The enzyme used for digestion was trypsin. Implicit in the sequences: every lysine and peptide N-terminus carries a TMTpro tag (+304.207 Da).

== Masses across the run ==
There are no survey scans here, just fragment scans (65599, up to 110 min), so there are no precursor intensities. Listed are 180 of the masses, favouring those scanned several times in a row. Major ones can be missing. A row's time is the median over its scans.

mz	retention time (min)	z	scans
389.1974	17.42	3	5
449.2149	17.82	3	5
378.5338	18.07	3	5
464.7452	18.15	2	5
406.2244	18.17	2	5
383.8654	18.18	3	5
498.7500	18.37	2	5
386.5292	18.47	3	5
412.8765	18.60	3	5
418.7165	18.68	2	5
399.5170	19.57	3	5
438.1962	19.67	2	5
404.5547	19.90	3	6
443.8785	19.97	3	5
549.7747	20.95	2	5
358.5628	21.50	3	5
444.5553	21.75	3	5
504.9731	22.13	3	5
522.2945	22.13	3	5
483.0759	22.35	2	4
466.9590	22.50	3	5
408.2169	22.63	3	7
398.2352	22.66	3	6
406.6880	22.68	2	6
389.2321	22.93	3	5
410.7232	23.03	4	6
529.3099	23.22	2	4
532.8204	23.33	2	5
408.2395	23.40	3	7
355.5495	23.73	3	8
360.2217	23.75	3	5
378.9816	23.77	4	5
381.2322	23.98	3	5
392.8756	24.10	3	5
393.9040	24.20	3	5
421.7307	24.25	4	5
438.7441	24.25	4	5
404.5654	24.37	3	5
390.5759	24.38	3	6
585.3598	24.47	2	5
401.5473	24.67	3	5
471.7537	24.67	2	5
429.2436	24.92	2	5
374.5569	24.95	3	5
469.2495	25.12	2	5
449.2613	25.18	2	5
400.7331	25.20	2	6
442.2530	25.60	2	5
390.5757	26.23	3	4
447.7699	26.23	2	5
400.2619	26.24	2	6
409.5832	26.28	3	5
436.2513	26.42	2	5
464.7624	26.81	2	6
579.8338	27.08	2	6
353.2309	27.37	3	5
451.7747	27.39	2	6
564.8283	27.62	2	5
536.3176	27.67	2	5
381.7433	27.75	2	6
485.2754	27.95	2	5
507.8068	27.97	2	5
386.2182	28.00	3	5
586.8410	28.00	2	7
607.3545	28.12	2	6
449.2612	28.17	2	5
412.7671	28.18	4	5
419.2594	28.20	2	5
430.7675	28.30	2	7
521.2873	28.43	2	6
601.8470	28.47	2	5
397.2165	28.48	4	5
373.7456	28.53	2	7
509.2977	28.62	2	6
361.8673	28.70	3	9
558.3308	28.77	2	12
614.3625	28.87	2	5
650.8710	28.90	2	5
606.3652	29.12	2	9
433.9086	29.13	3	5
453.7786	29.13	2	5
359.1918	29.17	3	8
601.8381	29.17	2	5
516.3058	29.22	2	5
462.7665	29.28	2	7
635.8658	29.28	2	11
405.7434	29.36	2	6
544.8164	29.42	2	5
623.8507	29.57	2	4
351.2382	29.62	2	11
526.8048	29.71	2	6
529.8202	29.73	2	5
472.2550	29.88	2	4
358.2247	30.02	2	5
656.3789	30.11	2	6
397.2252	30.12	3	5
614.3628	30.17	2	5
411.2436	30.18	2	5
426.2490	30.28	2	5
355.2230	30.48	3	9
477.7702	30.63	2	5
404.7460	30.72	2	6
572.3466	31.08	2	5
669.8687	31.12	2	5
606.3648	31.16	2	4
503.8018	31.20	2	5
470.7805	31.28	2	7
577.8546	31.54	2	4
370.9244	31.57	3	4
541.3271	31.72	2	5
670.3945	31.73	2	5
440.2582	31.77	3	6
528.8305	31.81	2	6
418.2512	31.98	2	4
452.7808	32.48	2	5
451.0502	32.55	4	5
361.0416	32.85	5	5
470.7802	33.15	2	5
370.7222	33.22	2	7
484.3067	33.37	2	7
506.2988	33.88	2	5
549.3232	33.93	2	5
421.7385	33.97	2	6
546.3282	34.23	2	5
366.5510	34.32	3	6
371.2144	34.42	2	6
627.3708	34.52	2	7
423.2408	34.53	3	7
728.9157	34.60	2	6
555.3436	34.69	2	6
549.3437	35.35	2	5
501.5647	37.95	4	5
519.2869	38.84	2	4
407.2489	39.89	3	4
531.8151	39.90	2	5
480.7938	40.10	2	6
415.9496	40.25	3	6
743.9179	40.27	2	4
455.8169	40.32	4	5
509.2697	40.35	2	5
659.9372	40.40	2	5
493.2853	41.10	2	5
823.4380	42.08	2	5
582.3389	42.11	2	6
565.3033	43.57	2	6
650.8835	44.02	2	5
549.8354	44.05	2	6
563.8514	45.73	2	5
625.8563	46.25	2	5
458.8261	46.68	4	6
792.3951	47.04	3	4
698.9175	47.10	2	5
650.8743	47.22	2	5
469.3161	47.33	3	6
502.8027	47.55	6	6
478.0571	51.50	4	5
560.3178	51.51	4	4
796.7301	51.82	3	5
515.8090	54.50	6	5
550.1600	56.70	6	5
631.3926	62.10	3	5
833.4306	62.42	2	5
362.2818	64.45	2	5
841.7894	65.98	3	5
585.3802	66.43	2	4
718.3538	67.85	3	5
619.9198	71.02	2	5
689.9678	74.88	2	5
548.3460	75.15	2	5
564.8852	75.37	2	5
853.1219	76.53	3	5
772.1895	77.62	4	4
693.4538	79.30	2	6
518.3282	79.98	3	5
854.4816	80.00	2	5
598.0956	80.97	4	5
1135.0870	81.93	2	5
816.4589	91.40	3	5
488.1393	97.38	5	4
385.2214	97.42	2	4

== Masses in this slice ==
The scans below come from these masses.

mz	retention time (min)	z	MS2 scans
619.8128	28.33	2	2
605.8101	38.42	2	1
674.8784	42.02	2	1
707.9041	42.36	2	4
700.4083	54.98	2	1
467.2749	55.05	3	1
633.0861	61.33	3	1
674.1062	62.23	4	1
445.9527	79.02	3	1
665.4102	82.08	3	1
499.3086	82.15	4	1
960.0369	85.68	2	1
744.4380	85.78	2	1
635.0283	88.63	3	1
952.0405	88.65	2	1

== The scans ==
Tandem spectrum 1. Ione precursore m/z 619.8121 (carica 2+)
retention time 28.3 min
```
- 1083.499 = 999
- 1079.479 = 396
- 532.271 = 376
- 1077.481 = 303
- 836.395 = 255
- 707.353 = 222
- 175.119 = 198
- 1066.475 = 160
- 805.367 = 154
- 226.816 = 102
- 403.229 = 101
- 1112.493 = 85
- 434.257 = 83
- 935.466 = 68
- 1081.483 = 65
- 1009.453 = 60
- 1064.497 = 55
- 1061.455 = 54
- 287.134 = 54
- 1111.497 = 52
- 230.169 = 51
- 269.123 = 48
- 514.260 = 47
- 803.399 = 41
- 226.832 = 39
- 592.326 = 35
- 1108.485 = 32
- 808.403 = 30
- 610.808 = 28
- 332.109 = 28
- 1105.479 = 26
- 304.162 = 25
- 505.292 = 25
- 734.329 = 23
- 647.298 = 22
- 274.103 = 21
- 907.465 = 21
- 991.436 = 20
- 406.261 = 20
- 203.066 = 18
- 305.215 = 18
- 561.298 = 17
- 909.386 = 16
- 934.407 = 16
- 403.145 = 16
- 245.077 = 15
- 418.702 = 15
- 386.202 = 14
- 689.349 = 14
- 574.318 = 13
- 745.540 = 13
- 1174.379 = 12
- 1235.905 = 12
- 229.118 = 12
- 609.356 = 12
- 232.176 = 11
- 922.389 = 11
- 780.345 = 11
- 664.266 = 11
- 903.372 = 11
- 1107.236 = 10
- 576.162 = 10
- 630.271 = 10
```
Possible identities:
1) EASDEVER (99%)
Fragment assignments: 532.271 y4 | 836.395 b5 | 707.353 b4 | 175.119 y1 | 805.367 y7 | 403.229 y3 | 434.257 b1 | 935.466 b6 | 1064.497 b7 | 287.134 y2-NH3 | 514.260 y4-H2O | 592.326 b3 | 808.403 a5 | 610.808 precursor-H2O^2 | 332.109 internal SDE | 304.162 y2 | 505.292 b2 | 734.329 y6 | 647.298 y5 | 274.103 internal ASD | 907.465 a6 | 406.261 a1 | 305.215 whole tag | 403.145 internal ASDE | 386.202 y3-NH3 | 689.349 b4-H2O | 574.318 b3-H2O | 630.271 y5-NH3

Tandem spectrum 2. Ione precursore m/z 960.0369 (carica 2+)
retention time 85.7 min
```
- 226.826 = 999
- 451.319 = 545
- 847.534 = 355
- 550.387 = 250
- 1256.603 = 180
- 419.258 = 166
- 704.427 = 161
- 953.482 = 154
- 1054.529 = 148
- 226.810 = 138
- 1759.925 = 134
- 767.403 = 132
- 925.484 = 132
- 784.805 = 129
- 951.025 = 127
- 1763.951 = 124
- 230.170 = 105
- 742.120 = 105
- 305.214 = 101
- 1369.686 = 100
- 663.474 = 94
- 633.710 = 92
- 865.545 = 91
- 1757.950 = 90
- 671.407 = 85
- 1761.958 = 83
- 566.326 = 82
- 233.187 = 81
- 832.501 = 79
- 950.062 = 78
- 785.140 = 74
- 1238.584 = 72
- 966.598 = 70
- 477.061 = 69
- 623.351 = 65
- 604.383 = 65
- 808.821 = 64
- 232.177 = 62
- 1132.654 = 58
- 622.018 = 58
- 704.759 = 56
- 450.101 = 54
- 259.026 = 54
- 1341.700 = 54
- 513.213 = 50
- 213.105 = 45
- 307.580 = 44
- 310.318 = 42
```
Possible identities:
1) NFGSGWTW(ox)LVK (90%)
Fragment assignments: 451.319 y1 | 847.534 y4-H2O | 550.387 y2 | 1256.603 b8 | 419.258 b1 | 953.482 b6 | 1054.529 b7 | 767.403 b5 | 925.484 a6 | 951.025 precursor-H2O^2 | 305.214 whole tag | 1369.686 b9 | 663.474 y3 | 865.545 y4 | 566.326 b2 | 1238.584 b8-H2O | 966.598 y5 | 623.351 b3 | 1341.700 a9

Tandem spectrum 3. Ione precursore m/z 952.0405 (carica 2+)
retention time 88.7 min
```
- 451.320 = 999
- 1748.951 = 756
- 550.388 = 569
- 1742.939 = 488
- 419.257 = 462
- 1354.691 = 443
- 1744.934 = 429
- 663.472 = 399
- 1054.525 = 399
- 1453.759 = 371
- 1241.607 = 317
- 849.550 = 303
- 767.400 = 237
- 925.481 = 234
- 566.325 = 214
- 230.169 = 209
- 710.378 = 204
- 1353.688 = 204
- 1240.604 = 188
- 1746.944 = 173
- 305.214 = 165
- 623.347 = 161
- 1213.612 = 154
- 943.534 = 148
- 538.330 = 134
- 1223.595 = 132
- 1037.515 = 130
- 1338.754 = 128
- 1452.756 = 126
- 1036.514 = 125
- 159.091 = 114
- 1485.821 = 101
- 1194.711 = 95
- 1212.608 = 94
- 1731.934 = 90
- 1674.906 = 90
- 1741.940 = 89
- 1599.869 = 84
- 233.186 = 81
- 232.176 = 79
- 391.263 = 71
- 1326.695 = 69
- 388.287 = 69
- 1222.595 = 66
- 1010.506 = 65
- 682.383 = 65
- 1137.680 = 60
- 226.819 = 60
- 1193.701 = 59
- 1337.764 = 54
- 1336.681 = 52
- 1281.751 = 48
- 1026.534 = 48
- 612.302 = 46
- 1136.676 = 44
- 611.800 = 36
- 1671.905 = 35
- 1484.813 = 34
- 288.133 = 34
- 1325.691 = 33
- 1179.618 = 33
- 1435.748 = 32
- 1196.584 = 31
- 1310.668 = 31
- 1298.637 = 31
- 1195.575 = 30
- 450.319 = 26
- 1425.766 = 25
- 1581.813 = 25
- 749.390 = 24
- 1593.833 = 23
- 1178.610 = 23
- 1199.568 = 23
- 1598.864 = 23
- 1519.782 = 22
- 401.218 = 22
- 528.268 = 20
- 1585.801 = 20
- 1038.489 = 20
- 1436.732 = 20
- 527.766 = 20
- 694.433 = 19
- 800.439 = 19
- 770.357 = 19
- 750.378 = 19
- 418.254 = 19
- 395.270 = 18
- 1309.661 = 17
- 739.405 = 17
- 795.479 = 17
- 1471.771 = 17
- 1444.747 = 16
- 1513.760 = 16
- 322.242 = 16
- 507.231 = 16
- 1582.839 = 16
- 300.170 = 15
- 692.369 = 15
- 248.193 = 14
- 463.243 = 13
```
Against scan 2, the neutral mass is about 15.99 Da lighter. Recurring here: that scan's b1, b2, b3, b5, b7, y1, y2 and y3. Moved by the same mass: scan 2's b8 to 1240.604, b9 to 1353.688, y4 to 849.550.
Possible identities:
1) NFGSGWTWLVK (99%)
Fragment assignments: 451.320 y1 | 550.388 y2 | 419.257 b1 | 663.472 y3 | 1054.525 b7 | 849.550 y4 | 767.400 b5 | 566.325 b2 | 710.378 b4 | 1353.688 b9 | 1240.604 b8 | 305.214 whole tag | 623.347 b3 | 538.330 a2 | 1037.515 b7-H2O+i | 1452.756 b10 | 1036.514 b7-H2O | 159.091 Imm-W | 1212.608 a8 | 391.263 a1 | 1222.595 b8-H2O | 682.383 a4 | 1137.680 y6+i | 1193.701 y7 | 1337.764 y9 | 1026.534 a7 | 1136.676 y6 | 1484.813 y10 | 288.133 internal WT | 1325.691 a9 | 749.390 b5-H2O | 401.218 internal TWL | 750.378 b5-NH3 | 739.405 a5 | 300.170 internal WL | 692.369 b4-H2O

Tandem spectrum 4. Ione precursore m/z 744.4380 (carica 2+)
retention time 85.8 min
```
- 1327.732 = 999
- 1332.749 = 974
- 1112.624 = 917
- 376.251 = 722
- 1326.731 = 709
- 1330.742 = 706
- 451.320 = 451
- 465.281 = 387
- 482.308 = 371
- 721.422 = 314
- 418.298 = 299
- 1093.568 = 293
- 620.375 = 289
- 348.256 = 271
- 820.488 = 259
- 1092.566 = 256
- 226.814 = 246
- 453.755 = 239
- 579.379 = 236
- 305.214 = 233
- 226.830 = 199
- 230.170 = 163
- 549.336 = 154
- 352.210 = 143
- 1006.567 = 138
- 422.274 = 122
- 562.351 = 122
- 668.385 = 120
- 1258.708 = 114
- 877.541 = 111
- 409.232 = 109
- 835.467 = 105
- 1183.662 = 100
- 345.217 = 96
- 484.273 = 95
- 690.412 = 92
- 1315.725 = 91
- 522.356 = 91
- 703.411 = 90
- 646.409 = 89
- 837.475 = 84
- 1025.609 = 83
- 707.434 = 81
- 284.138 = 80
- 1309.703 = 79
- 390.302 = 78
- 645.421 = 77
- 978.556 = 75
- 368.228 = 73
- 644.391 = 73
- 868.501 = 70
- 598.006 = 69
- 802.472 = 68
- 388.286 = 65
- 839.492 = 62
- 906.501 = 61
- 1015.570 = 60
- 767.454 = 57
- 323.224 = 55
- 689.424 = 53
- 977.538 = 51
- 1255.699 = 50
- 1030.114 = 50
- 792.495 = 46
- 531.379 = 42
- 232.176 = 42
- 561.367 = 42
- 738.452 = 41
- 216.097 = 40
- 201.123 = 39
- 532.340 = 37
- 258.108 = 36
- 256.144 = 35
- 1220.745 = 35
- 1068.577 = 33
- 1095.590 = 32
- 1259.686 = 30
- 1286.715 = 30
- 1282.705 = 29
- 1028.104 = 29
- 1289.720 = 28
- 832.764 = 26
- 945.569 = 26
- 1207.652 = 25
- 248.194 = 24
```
Possible identities:
1) APFTVWPPLR (99%)
Fragment assignments: 1112.624 y9 | 376.251 b1 | 465.281 y4-NH3 | 482.308 y4 | 721.422 b4 | 620.375 b3 | 348.256 a1 | 820.488 b5 | 305.214 whole tag | 1006.567 b6 | 668.385 y5 | 703.411 b4-H2O | 368.228 y3-NH3 | 868.501 y7 | 802.472 b5-H2O | 1015.570 y8 | 767.454 y6 | 792.495 a5 | 1095.590 y9-NH3

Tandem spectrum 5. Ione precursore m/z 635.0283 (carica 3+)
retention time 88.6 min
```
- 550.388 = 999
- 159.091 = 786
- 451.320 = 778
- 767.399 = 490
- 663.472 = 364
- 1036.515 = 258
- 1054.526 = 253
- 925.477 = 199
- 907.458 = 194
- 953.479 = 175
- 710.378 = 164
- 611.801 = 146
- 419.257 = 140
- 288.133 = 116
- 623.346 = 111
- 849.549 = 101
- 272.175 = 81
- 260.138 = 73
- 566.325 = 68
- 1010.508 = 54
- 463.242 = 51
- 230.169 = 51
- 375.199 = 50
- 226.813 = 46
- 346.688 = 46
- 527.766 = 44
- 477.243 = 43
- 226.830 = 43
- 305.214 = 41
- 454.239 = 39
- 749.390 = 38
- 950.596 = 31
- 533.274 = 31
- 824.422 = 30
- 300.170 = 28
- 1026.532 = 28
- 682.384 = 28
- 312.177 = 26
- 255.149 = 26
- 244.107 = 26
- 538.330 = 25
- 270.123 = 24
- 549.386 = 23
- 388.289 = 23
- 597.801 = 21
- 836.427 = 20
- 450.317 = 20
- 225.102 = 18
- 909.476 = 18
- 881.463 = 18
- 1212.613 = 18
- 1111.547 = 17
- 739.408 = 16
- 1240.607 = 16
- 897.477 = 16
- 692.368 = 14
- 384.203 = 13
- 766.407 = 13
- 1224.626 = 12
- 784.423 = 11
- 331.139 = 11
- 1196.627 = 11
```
Same neutral mass as scan 3, in a different charge state and at about the same time. Shared peaks include scan 3's b4, b5, b7, b8, y1, y2, y3 and y4.
Possible identities:
1) NFGSGWTWLVK (99%)
Fragment assignments: 550.388 y2 | 159.091 Imm-W | 451.320 y1 | 767.399 b5 | 663.472 y3 | 1036.515 b7-H2O | 1054.526 b7 | 925.477 a6 | 953.479 b6 | 710.378 b4 | 419.257 b1 | 288.133 internal WT | 623.346 b3 | 849.549 y4 | 272.175 internal WL-CO | 260.138 internal WT-CO | 566.325 b2 | 305.214 whole tag | 749.390 b5-H2O | 950.596 y5 | 300.170 internal WL | 1026.532 a7 | 682.384 a4 | 244.107 internal GW | 538.330 a2 | 270.123 internal WT-H2O | 1212.613 a8 | 739.408 a5 | 1240.607 b8 | 692.368 b4-H2O | 331.139 internal SGW

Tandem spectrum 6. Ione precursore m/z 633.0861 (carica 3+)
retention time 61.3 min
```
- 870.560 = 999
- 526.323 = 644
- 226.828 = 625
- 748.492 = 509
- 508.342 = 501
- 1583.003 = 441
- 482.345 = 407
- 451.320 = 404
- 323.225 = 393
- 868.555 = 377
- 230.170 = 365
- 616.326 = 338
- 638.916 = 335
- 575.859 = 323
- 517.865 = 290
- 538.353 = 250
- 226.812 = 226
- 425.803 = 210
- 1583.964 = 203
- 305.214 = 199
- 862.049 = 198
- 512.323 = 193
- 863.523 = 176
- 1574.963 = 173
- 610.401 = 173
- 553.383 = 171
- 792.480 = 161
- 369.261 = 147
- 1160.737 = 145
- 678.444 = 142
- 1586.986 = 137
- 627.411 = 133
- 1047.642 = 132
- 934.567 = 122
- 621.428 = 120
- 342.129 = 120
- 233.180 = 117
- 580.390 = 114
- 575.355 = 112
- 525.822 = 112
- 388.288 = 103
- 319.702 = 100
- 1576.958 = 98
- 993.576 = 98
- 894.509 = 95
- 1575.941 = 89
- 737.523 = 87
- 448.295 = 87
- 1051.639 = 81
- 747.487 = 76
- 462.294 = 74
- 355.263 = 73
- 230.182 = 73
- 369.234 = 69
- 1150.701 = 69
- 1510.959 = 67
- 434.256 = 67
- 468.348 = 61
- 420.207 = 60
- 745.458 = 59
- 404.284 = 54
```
Possible identities:
1) KILAANGIGK (99%)
Fragment assignments: 508.342 y2 | 482.345 b3^2 | 451.320 y1 | 638.916 b7^2 | 517.865 b4^2 | 425.803 b2^2 | 305.214 whole tag | 863.523 y6 | 610.401 b6^2 | 553.383 b5^2 | 792.480 y5 | 369.261 b1^2 | 1160.737 y9 | 678.444 y4 | 627.411 precursor-NH3^3 | 1047.642 y8 | 934.567 y7 | 621.428 y3 | 737.523 b1

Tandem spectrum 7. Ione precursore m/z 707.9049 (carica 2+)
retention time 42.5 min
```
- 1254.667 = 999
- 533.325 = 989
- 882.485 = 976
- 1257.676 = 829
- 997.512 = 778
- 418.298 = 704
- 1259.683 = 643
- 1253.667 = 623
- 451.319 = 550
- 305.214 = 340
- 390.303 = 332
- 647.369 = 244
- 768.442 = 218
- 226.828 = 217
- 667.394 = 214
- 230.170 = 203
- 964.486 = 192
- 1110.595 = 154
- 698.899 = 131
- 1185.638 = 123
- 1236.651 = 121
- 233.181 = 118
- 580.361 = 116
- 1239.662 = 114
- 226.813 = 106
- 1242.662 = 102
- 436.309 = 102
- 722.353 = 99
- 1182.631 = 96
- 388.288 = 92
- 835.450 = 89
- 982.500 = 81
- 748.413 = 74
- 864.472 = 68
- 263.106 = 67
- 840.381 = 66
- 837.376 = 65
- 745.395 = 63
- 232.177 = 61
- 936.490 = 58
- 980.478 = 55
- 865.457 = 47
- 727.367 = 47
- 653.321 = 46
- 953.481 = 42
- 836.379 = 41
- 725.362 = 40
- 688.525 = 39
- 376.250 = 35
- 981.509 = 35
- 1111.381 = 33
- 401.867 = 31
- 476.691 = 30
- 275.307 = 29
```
Possible identities: no confident match

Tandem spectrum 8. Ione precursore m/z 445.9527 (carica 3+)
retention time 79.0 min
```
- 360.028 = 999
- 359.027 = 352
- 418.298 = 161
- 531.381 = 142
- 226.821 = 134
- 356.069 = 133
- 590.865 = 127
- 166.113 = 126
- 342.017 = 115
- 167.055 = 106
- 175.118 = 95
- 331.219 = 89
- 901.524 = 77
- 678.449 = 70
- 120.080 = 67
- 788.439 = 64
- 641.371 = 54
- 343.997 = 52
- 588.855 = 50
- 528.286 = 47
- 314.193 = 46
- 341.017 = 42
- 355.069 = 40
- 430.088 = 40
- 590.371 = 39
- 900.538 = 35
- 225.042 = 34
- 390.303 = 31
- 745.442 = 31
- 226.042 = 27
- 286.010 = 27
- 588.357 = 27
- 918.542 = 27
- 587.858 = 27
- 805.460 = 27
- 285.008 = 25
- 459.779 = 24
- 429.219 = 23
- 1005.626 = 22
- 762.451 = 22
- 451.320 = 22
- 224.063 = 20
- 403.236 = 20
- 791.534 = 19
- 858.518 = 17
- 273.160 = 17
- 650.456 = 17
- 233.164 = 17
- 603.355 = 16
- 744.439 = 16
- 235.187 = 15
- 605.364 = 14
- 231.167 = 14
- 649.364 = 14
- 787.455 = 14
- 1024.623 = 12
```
Possible identities:
1) ILFLVDRR (99%)
Fragment assignments: 418.298 b1 | 531.381 b2 | 166.113 y2^2 | 175.118 y1 | 331.219 y2 | 901.524 y7-NH3 | 678.449 b3 | 120.080 Imm-F | 788.439 y6-NH3 | 641.371 y5-NH3 | 528.286 y4-NH3 | 314.193 y2-NH3 | 900.538 y7-H2O | 390.303 a1 | 918.542 y7 | 805.460 y6 | 459.779 y7^2 | 429.219 y3-NH3 | 1005.626 b6 | 403.236 y6^2 | 791.534 b4 | 273.160 y4^2 | 650.456 a3 | 787.455 y6-H2O

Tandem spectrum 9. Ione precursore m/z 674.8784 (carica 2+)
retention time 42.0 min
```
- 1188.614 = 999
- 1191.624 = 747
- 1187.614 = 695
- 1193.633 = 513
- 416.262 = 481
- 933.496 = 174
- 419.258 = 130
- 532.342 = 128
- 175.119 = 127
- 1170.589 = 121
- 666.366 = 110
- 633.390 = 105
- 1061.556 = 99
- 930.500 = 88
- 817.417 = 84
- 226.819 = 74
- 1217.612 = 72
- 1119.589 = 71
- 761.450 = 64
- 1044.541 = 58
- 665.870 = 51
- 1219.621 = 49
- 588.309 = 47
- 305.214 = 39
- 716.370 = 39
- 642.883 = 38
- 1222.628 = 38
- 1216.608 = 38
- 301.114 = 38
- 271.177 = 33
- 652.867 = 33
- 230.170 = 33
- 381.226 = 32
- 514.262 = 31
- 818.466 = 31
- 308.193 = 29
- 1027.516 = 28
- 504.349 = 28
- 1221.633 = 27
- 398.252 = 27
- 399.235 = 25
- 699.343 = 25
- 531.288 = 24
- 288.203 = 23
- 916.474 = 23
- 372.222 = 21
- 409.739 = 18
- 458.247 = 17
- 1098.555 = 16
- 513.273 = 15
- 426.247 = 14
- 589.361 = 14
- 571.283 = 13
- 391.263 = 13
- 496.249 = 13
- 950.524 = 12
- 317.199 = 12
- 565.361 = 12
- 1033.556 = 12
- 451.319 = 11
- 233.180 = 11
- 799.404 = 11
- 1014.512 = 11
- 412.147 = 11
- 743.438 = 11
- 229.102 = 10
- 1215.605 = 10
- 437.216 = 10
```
Possible identities:
1) NLTQGDQIR (99%)
Fragment assignments: 416.262 y3 | 933.496 b6 | 419.258 b1 | 532.342 b2 | 175.119 y1 | 666.366 precursor-NH3^2 | 633.390 b3 | 1061.556 b7 | 930.500 y8 | 817.417 y7 | 761.450 b4 | 665.870 precursor-H2O^2 | 588.309 y5 | 305.214 whole tag | 716.370 y6 | 301.114 internal QGD | 271.177 y2-NH3 | 514.262 y4-NH3 | 818.466 b5 | 504.349 a2 | 398.252 y3-H2O | 399.235 y3-NH3 | 699.343 y6-NH3 | 531.288 y4 | 288.203 y2 | 916.474 b6-NH3 | 513.273 y4-H2O | 571.283 y5-NH3 | 391.263 a1 | 1033.556 a7 | 799.404 y7-H2O | 743.438 b4-H2O

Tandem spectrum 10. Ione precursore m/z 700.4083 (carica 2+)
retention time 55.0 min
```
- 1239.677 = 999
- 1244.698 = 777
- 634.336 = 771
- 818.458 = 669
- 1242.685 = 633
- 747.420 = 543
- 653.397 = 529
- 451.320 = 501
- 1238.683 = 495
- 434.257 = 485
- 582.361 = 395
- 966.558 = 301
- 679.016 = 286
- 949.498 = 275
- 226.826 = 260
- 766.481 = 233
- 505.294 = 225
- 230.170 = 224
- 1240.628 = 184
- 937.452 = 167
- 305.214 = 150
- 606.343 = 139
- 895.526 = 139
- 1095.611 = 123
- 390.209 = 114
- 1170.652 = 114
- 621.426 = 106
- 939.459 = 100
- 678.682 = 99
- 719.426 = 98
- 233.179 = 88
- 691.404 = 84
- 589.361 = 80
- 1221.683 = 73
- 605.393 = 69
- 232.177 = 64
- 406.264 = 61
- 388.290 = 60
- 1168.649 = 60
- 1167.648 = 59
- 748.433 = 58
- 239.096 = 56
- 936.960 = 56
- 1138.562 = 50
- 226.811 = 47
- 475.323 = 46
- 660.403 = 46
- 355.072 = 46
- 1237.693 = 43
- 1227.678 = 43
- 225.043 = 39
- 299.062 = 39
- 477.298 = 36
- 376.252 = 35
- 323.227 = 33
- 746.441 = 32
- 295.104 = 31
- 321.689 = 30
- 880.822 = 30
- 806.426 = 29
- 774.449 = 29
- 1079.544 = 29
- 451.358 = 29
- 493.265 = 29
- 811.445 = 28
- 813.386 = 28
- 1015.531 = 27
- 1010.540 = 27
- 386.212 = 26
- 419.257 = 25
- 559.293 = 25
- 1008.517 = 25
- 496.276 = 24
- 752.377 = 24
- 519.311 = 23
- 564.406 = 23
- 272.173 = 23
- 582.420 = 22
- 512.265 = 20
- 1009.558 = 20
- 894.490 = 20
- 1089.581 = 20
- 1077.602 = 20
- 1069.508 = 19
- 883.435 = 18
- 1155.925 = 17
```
Possible identities:
1) EAEIAMK (99%)
Fragment assignments: 634.336 b3 | 818.458 b5 | 747.420 b4 | 653.397 y3 | 451.320 y1 | 434.257 b1 | 582.361 y2 | 966.558 y6 | 949.498 b6 | 766.481 y4 | 505.294 b2 | 305.214 whole tag | 606.343 a3 | 895.526 y5 | 719.426 a4 | 691.404 precursor-H2O^2 | 406.264 a1 | 477.298 a2

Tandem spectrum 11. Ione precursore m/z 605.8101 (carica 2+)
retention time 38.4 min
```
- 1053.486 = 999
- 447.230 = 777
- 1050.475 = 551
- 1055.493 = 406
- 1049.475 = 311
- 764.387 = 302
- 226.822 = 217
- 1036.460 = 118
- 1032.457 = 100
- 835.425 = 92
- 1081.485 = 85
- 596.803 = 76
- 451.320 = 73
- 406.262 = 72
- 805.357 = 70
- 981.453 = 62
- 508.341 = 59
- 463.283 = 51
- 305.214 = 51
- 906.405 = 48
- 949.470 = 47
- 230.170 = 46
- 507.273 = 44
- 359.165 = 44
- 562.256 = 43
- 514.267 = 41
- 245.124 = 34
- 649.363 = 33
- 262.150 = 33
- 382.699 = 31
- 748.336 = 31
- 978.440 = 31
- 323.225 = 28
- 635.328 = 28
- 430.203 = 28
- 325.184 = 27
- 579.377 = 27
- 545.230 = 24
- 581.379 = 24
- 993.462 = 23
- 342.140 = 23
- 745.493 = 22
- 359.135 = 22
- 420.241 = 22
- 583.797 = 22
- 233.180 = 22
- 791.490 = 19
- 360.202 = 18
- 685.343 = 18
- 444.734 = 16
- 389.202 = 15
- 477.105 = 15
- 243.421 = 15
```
Possible identities:
1) TGWDANSR (99%)
Fragment assignments: 447.230 y4 | 764.387 b4 | 835.425 b5 | 596.803 precursor-H2O^2 | 406.262 b1 | 805.357 y7 | 463.283 b2 | 305.214 whole tag | 949.470 b6 | 359.165 y3-NH3 | 562.256 y5 | 245.124 y2-NH3 | 649.363 b3 | 262.150 y2 | 748.336 y6 | 430.203 y4-NH3 | 545.230 y5-NH3 | 359.135 internal GWD

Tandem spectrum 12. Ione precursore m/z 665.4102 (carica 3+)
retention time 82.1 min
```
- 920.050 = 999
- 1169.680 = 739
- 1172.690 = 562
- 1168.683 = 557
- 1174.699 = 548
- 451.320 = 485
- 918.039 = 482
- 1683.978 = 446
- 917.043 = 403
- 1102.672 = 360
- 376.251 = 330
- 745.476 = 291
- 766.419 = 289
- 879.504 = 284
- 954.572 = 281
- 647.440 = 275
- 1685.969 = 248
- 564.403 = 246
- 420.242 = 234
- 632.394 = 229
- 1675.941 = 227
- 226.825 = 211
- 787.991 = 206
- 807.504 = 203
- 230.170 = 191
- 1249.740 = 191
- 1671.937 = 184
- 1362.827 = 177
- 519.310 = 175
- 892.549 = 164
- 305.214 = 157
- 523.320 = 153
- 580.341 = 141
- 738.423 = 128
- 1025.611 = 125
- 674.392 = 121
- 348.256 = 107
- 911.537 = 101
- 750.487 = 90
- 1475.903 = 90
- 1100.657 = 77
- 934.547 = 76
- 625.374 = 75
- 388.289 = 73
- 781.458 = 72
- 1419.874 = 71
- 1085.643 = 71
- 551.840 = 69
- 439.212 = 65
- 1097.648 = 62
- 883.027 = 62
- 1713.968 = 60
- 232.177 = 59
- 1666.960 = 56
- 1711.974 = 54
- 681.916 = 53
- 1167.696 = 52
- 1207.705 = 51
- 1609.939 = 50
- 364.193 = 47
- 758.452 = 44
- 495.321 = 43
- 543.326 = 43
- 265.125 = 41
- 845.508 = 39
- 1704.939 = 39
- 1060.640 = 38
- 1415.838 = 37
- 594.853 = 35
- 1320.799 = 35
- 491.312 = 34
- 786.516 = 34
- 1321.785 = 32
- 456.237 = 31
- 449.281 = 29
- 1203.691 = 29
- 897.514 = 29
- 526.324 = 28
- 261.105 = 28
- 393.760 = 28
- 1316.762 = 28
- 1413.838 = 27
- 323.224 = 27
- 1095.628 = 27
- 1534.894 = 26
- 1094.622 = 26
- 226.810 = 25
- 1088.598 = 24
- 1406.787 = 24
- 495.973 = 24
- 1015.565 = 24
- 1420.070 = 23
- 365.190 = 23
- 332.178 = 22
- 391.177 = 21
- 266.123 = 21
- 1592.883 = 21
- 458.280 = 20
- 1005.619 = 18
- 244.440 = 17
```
Possible identities:
1) DVILFPAMRPVK (99%)
Fragment assignments: 451.320 y1 | 1102.672 y7 | 745.476 b4 | 647.440 y3 | 420.242 b1 | 632.394 b3 | 787.991 y11^2 | 1249.740 y8 | 1362.827 y9 | 519.310 b2 | 892.549 b5 | 305.214 whole tag | 674.392 b9^2 | 1475.903 y10 | 625.374 y8^2 | 1085.643 y7-NH3 | 551.840 y7^2 | 681.916 y9^2 | 543.326 y7-NH3^2 | 1060.640 b7 | 491.312 a2 | 786.516 y4-NH3 | 456.237 internal PAMR | 393.760 y4-NH3^2 | 1005.619 y6

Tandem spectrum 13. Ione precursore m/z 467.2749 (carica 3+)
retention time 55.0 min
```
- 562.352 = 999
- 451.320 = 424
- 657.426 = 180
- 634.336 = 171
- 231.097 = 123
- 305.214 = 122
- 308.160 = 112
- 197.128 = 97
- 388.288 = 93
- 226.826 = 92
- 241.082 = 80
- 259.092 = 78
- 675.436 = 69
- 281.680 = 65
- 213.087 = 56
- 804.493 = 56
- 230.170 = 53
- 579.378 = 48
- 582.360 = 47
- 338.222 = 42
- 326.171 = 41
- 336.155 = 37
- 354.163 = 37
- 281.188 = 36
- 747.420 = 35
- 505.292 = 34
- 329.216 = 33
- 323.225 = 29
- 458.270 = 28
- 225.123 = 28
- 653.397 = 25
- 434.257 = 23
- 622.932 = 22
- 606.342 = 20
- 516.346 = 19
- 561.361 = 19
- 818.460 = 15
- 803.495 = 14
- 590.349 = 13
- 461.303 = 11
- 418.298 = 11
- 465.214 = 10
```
The same neutral mass as scan 10, at another charge and at about the same time. Recurring here: that scan's b1, b2, b3, b4, b5, y1, y2 and y3.
Possible identities:
1) EAEIAMK (98%)
Fragment assignments: 451.320 y1 | 634.336 b3 | 305.214 whole tag | 582.360 y2 | 747.420 b4 | 505.292 b2 | 653.397 y3 | 434.257 b1 | 606.342 a3 | 818.460 b5

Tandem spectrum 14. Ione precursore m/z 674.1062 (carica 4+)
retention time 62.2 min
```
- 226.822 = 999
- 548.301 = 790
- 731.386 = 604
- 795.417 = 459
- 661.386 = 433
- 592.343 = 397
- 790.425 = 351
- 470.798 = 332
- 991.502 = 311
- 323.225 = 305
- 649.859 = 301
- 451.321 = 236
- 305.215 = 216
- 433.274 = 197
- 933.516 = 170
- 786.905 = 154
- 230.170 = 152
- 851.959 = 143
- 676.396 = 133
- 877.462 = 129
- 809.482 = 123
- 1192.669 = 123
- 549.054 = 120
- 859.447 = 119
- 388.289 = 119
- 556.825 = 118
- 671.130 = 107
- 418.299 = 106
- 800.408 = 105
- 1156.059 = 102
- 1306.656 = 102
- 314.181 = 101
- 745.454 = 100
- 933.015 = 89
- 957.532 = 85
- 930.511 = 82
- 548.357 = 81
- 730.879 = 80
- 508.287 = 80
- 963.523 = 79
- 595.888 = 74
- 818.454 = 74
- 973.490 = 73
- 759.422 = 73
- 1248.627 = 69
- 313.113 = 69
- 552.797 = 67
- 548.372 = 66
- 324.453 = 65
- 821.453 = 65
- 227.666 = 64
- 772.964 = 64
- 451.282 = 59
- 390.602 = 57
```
Possible identities:
1) QDIESNLQYDAGDKGIYR (99%)
Fragment assignments: 548.301 b2 | 731.386 y10^2 | 795.417 y11^2 | 661.386 b3 | 592.343 y8^2 | 790.425 b4 | 470.798 y5^2 | 991.502 b6 | 649.859 y9^2 | 305.215 whole tag | 433.274 b1 | 786.905 y11-NH3^2 | 851.959 y12^2 | 676.396 internal AGDK | 877.462 b5 | 859.447 b5-H2O | 556.825 y7^2 | 508.287 y4 | 973.490 b6-H2O

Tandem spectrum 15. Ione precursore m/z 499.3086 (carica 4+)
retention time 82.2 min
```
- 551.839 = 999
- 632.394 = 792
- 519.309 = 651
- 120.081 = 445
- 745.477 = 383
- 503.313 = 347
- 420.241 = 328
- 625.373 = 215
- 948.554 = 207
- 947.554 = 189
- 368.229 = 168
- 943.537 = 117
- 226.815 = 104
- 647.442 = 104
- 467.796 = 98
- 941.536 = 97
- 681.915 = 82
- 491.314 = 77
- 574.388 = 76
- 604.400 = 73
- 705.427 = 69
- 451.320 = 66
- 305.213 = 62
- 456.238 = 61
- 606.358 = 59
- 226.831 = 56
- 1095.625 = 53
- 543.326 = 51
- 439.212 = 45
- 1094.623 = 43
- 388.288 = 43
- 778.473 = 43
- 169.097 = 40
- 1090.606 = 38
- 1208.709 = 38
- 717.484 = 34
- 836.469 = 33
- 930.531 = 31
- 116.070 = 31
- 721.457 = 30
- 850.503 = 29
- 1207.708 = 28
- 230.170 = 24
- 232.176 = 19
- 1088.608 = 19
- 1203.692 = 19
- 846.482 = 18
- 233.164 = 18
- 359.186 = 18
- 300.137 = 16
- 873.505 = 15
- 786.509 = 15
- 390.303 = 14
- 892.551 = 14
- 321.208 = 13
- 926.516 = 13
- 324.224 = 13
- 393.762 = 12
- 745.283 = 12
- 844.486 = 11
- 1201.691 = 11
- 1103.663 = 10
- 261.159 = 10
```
Same neutral mass as scan 12, at another charge and at about the same time. The peaks in common include scan 12's b3, b4, b5, y1, y3, y7^2, y8^2 and y9^2.
Possible identities:
1) DVILFPAMRPVK (99%)
Fragment assignments: 551.839 y7^2 | 632.394 b3 | 519.309 b2 | 120.081 Imm-F | 745.477 b4 | 503.313 y6^2 | 420.241 b1 | 625.373 y8^2 | 368.229 y7^3 | 647.442 y3 | 467.796 y5^2 | 681.915 y9^2 | 491.314 a2 | 604.400 a3 | 451.320 y1 | 305.213 whole tag | 456.238 internal PAMR | 543.326 y7-NH3^2 | 169.097 internal PA | 717.484 a4 | 233.164 internal LF-CO | 359.186 internal AMR | 300.137 internal PAM | 786.509 y4-NH3 | 892.551 b5 | 324.224 y3^2 | 393.762 y4-NH3^2 | 261.159 internal LF

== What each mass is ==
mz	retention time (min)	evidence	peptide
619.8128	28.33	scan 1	EASDEVER
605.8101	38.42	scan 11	TGWDANSR
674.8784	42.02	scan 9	NLTQGDQIR
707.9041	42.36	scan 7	no label
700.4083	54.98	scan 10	EAEIAMK
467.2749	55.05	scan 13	EAEIAMK
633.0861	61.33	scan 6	KILAANGIGK
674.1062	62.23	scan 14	QDIESNLQYDAGDKGIYR
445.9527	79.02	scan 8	ILFLVDRR
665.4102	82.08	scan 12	DVILFPAMRPVK
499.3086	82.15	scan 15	DVILFPAMRPVK
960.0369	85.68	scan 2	NFGSGWTW(ox)LVK
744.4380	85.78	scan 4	APFTVWPPLR
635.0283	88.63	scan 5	NFGSGWTWLVK
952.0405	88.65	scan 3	NFGSGWTWLVK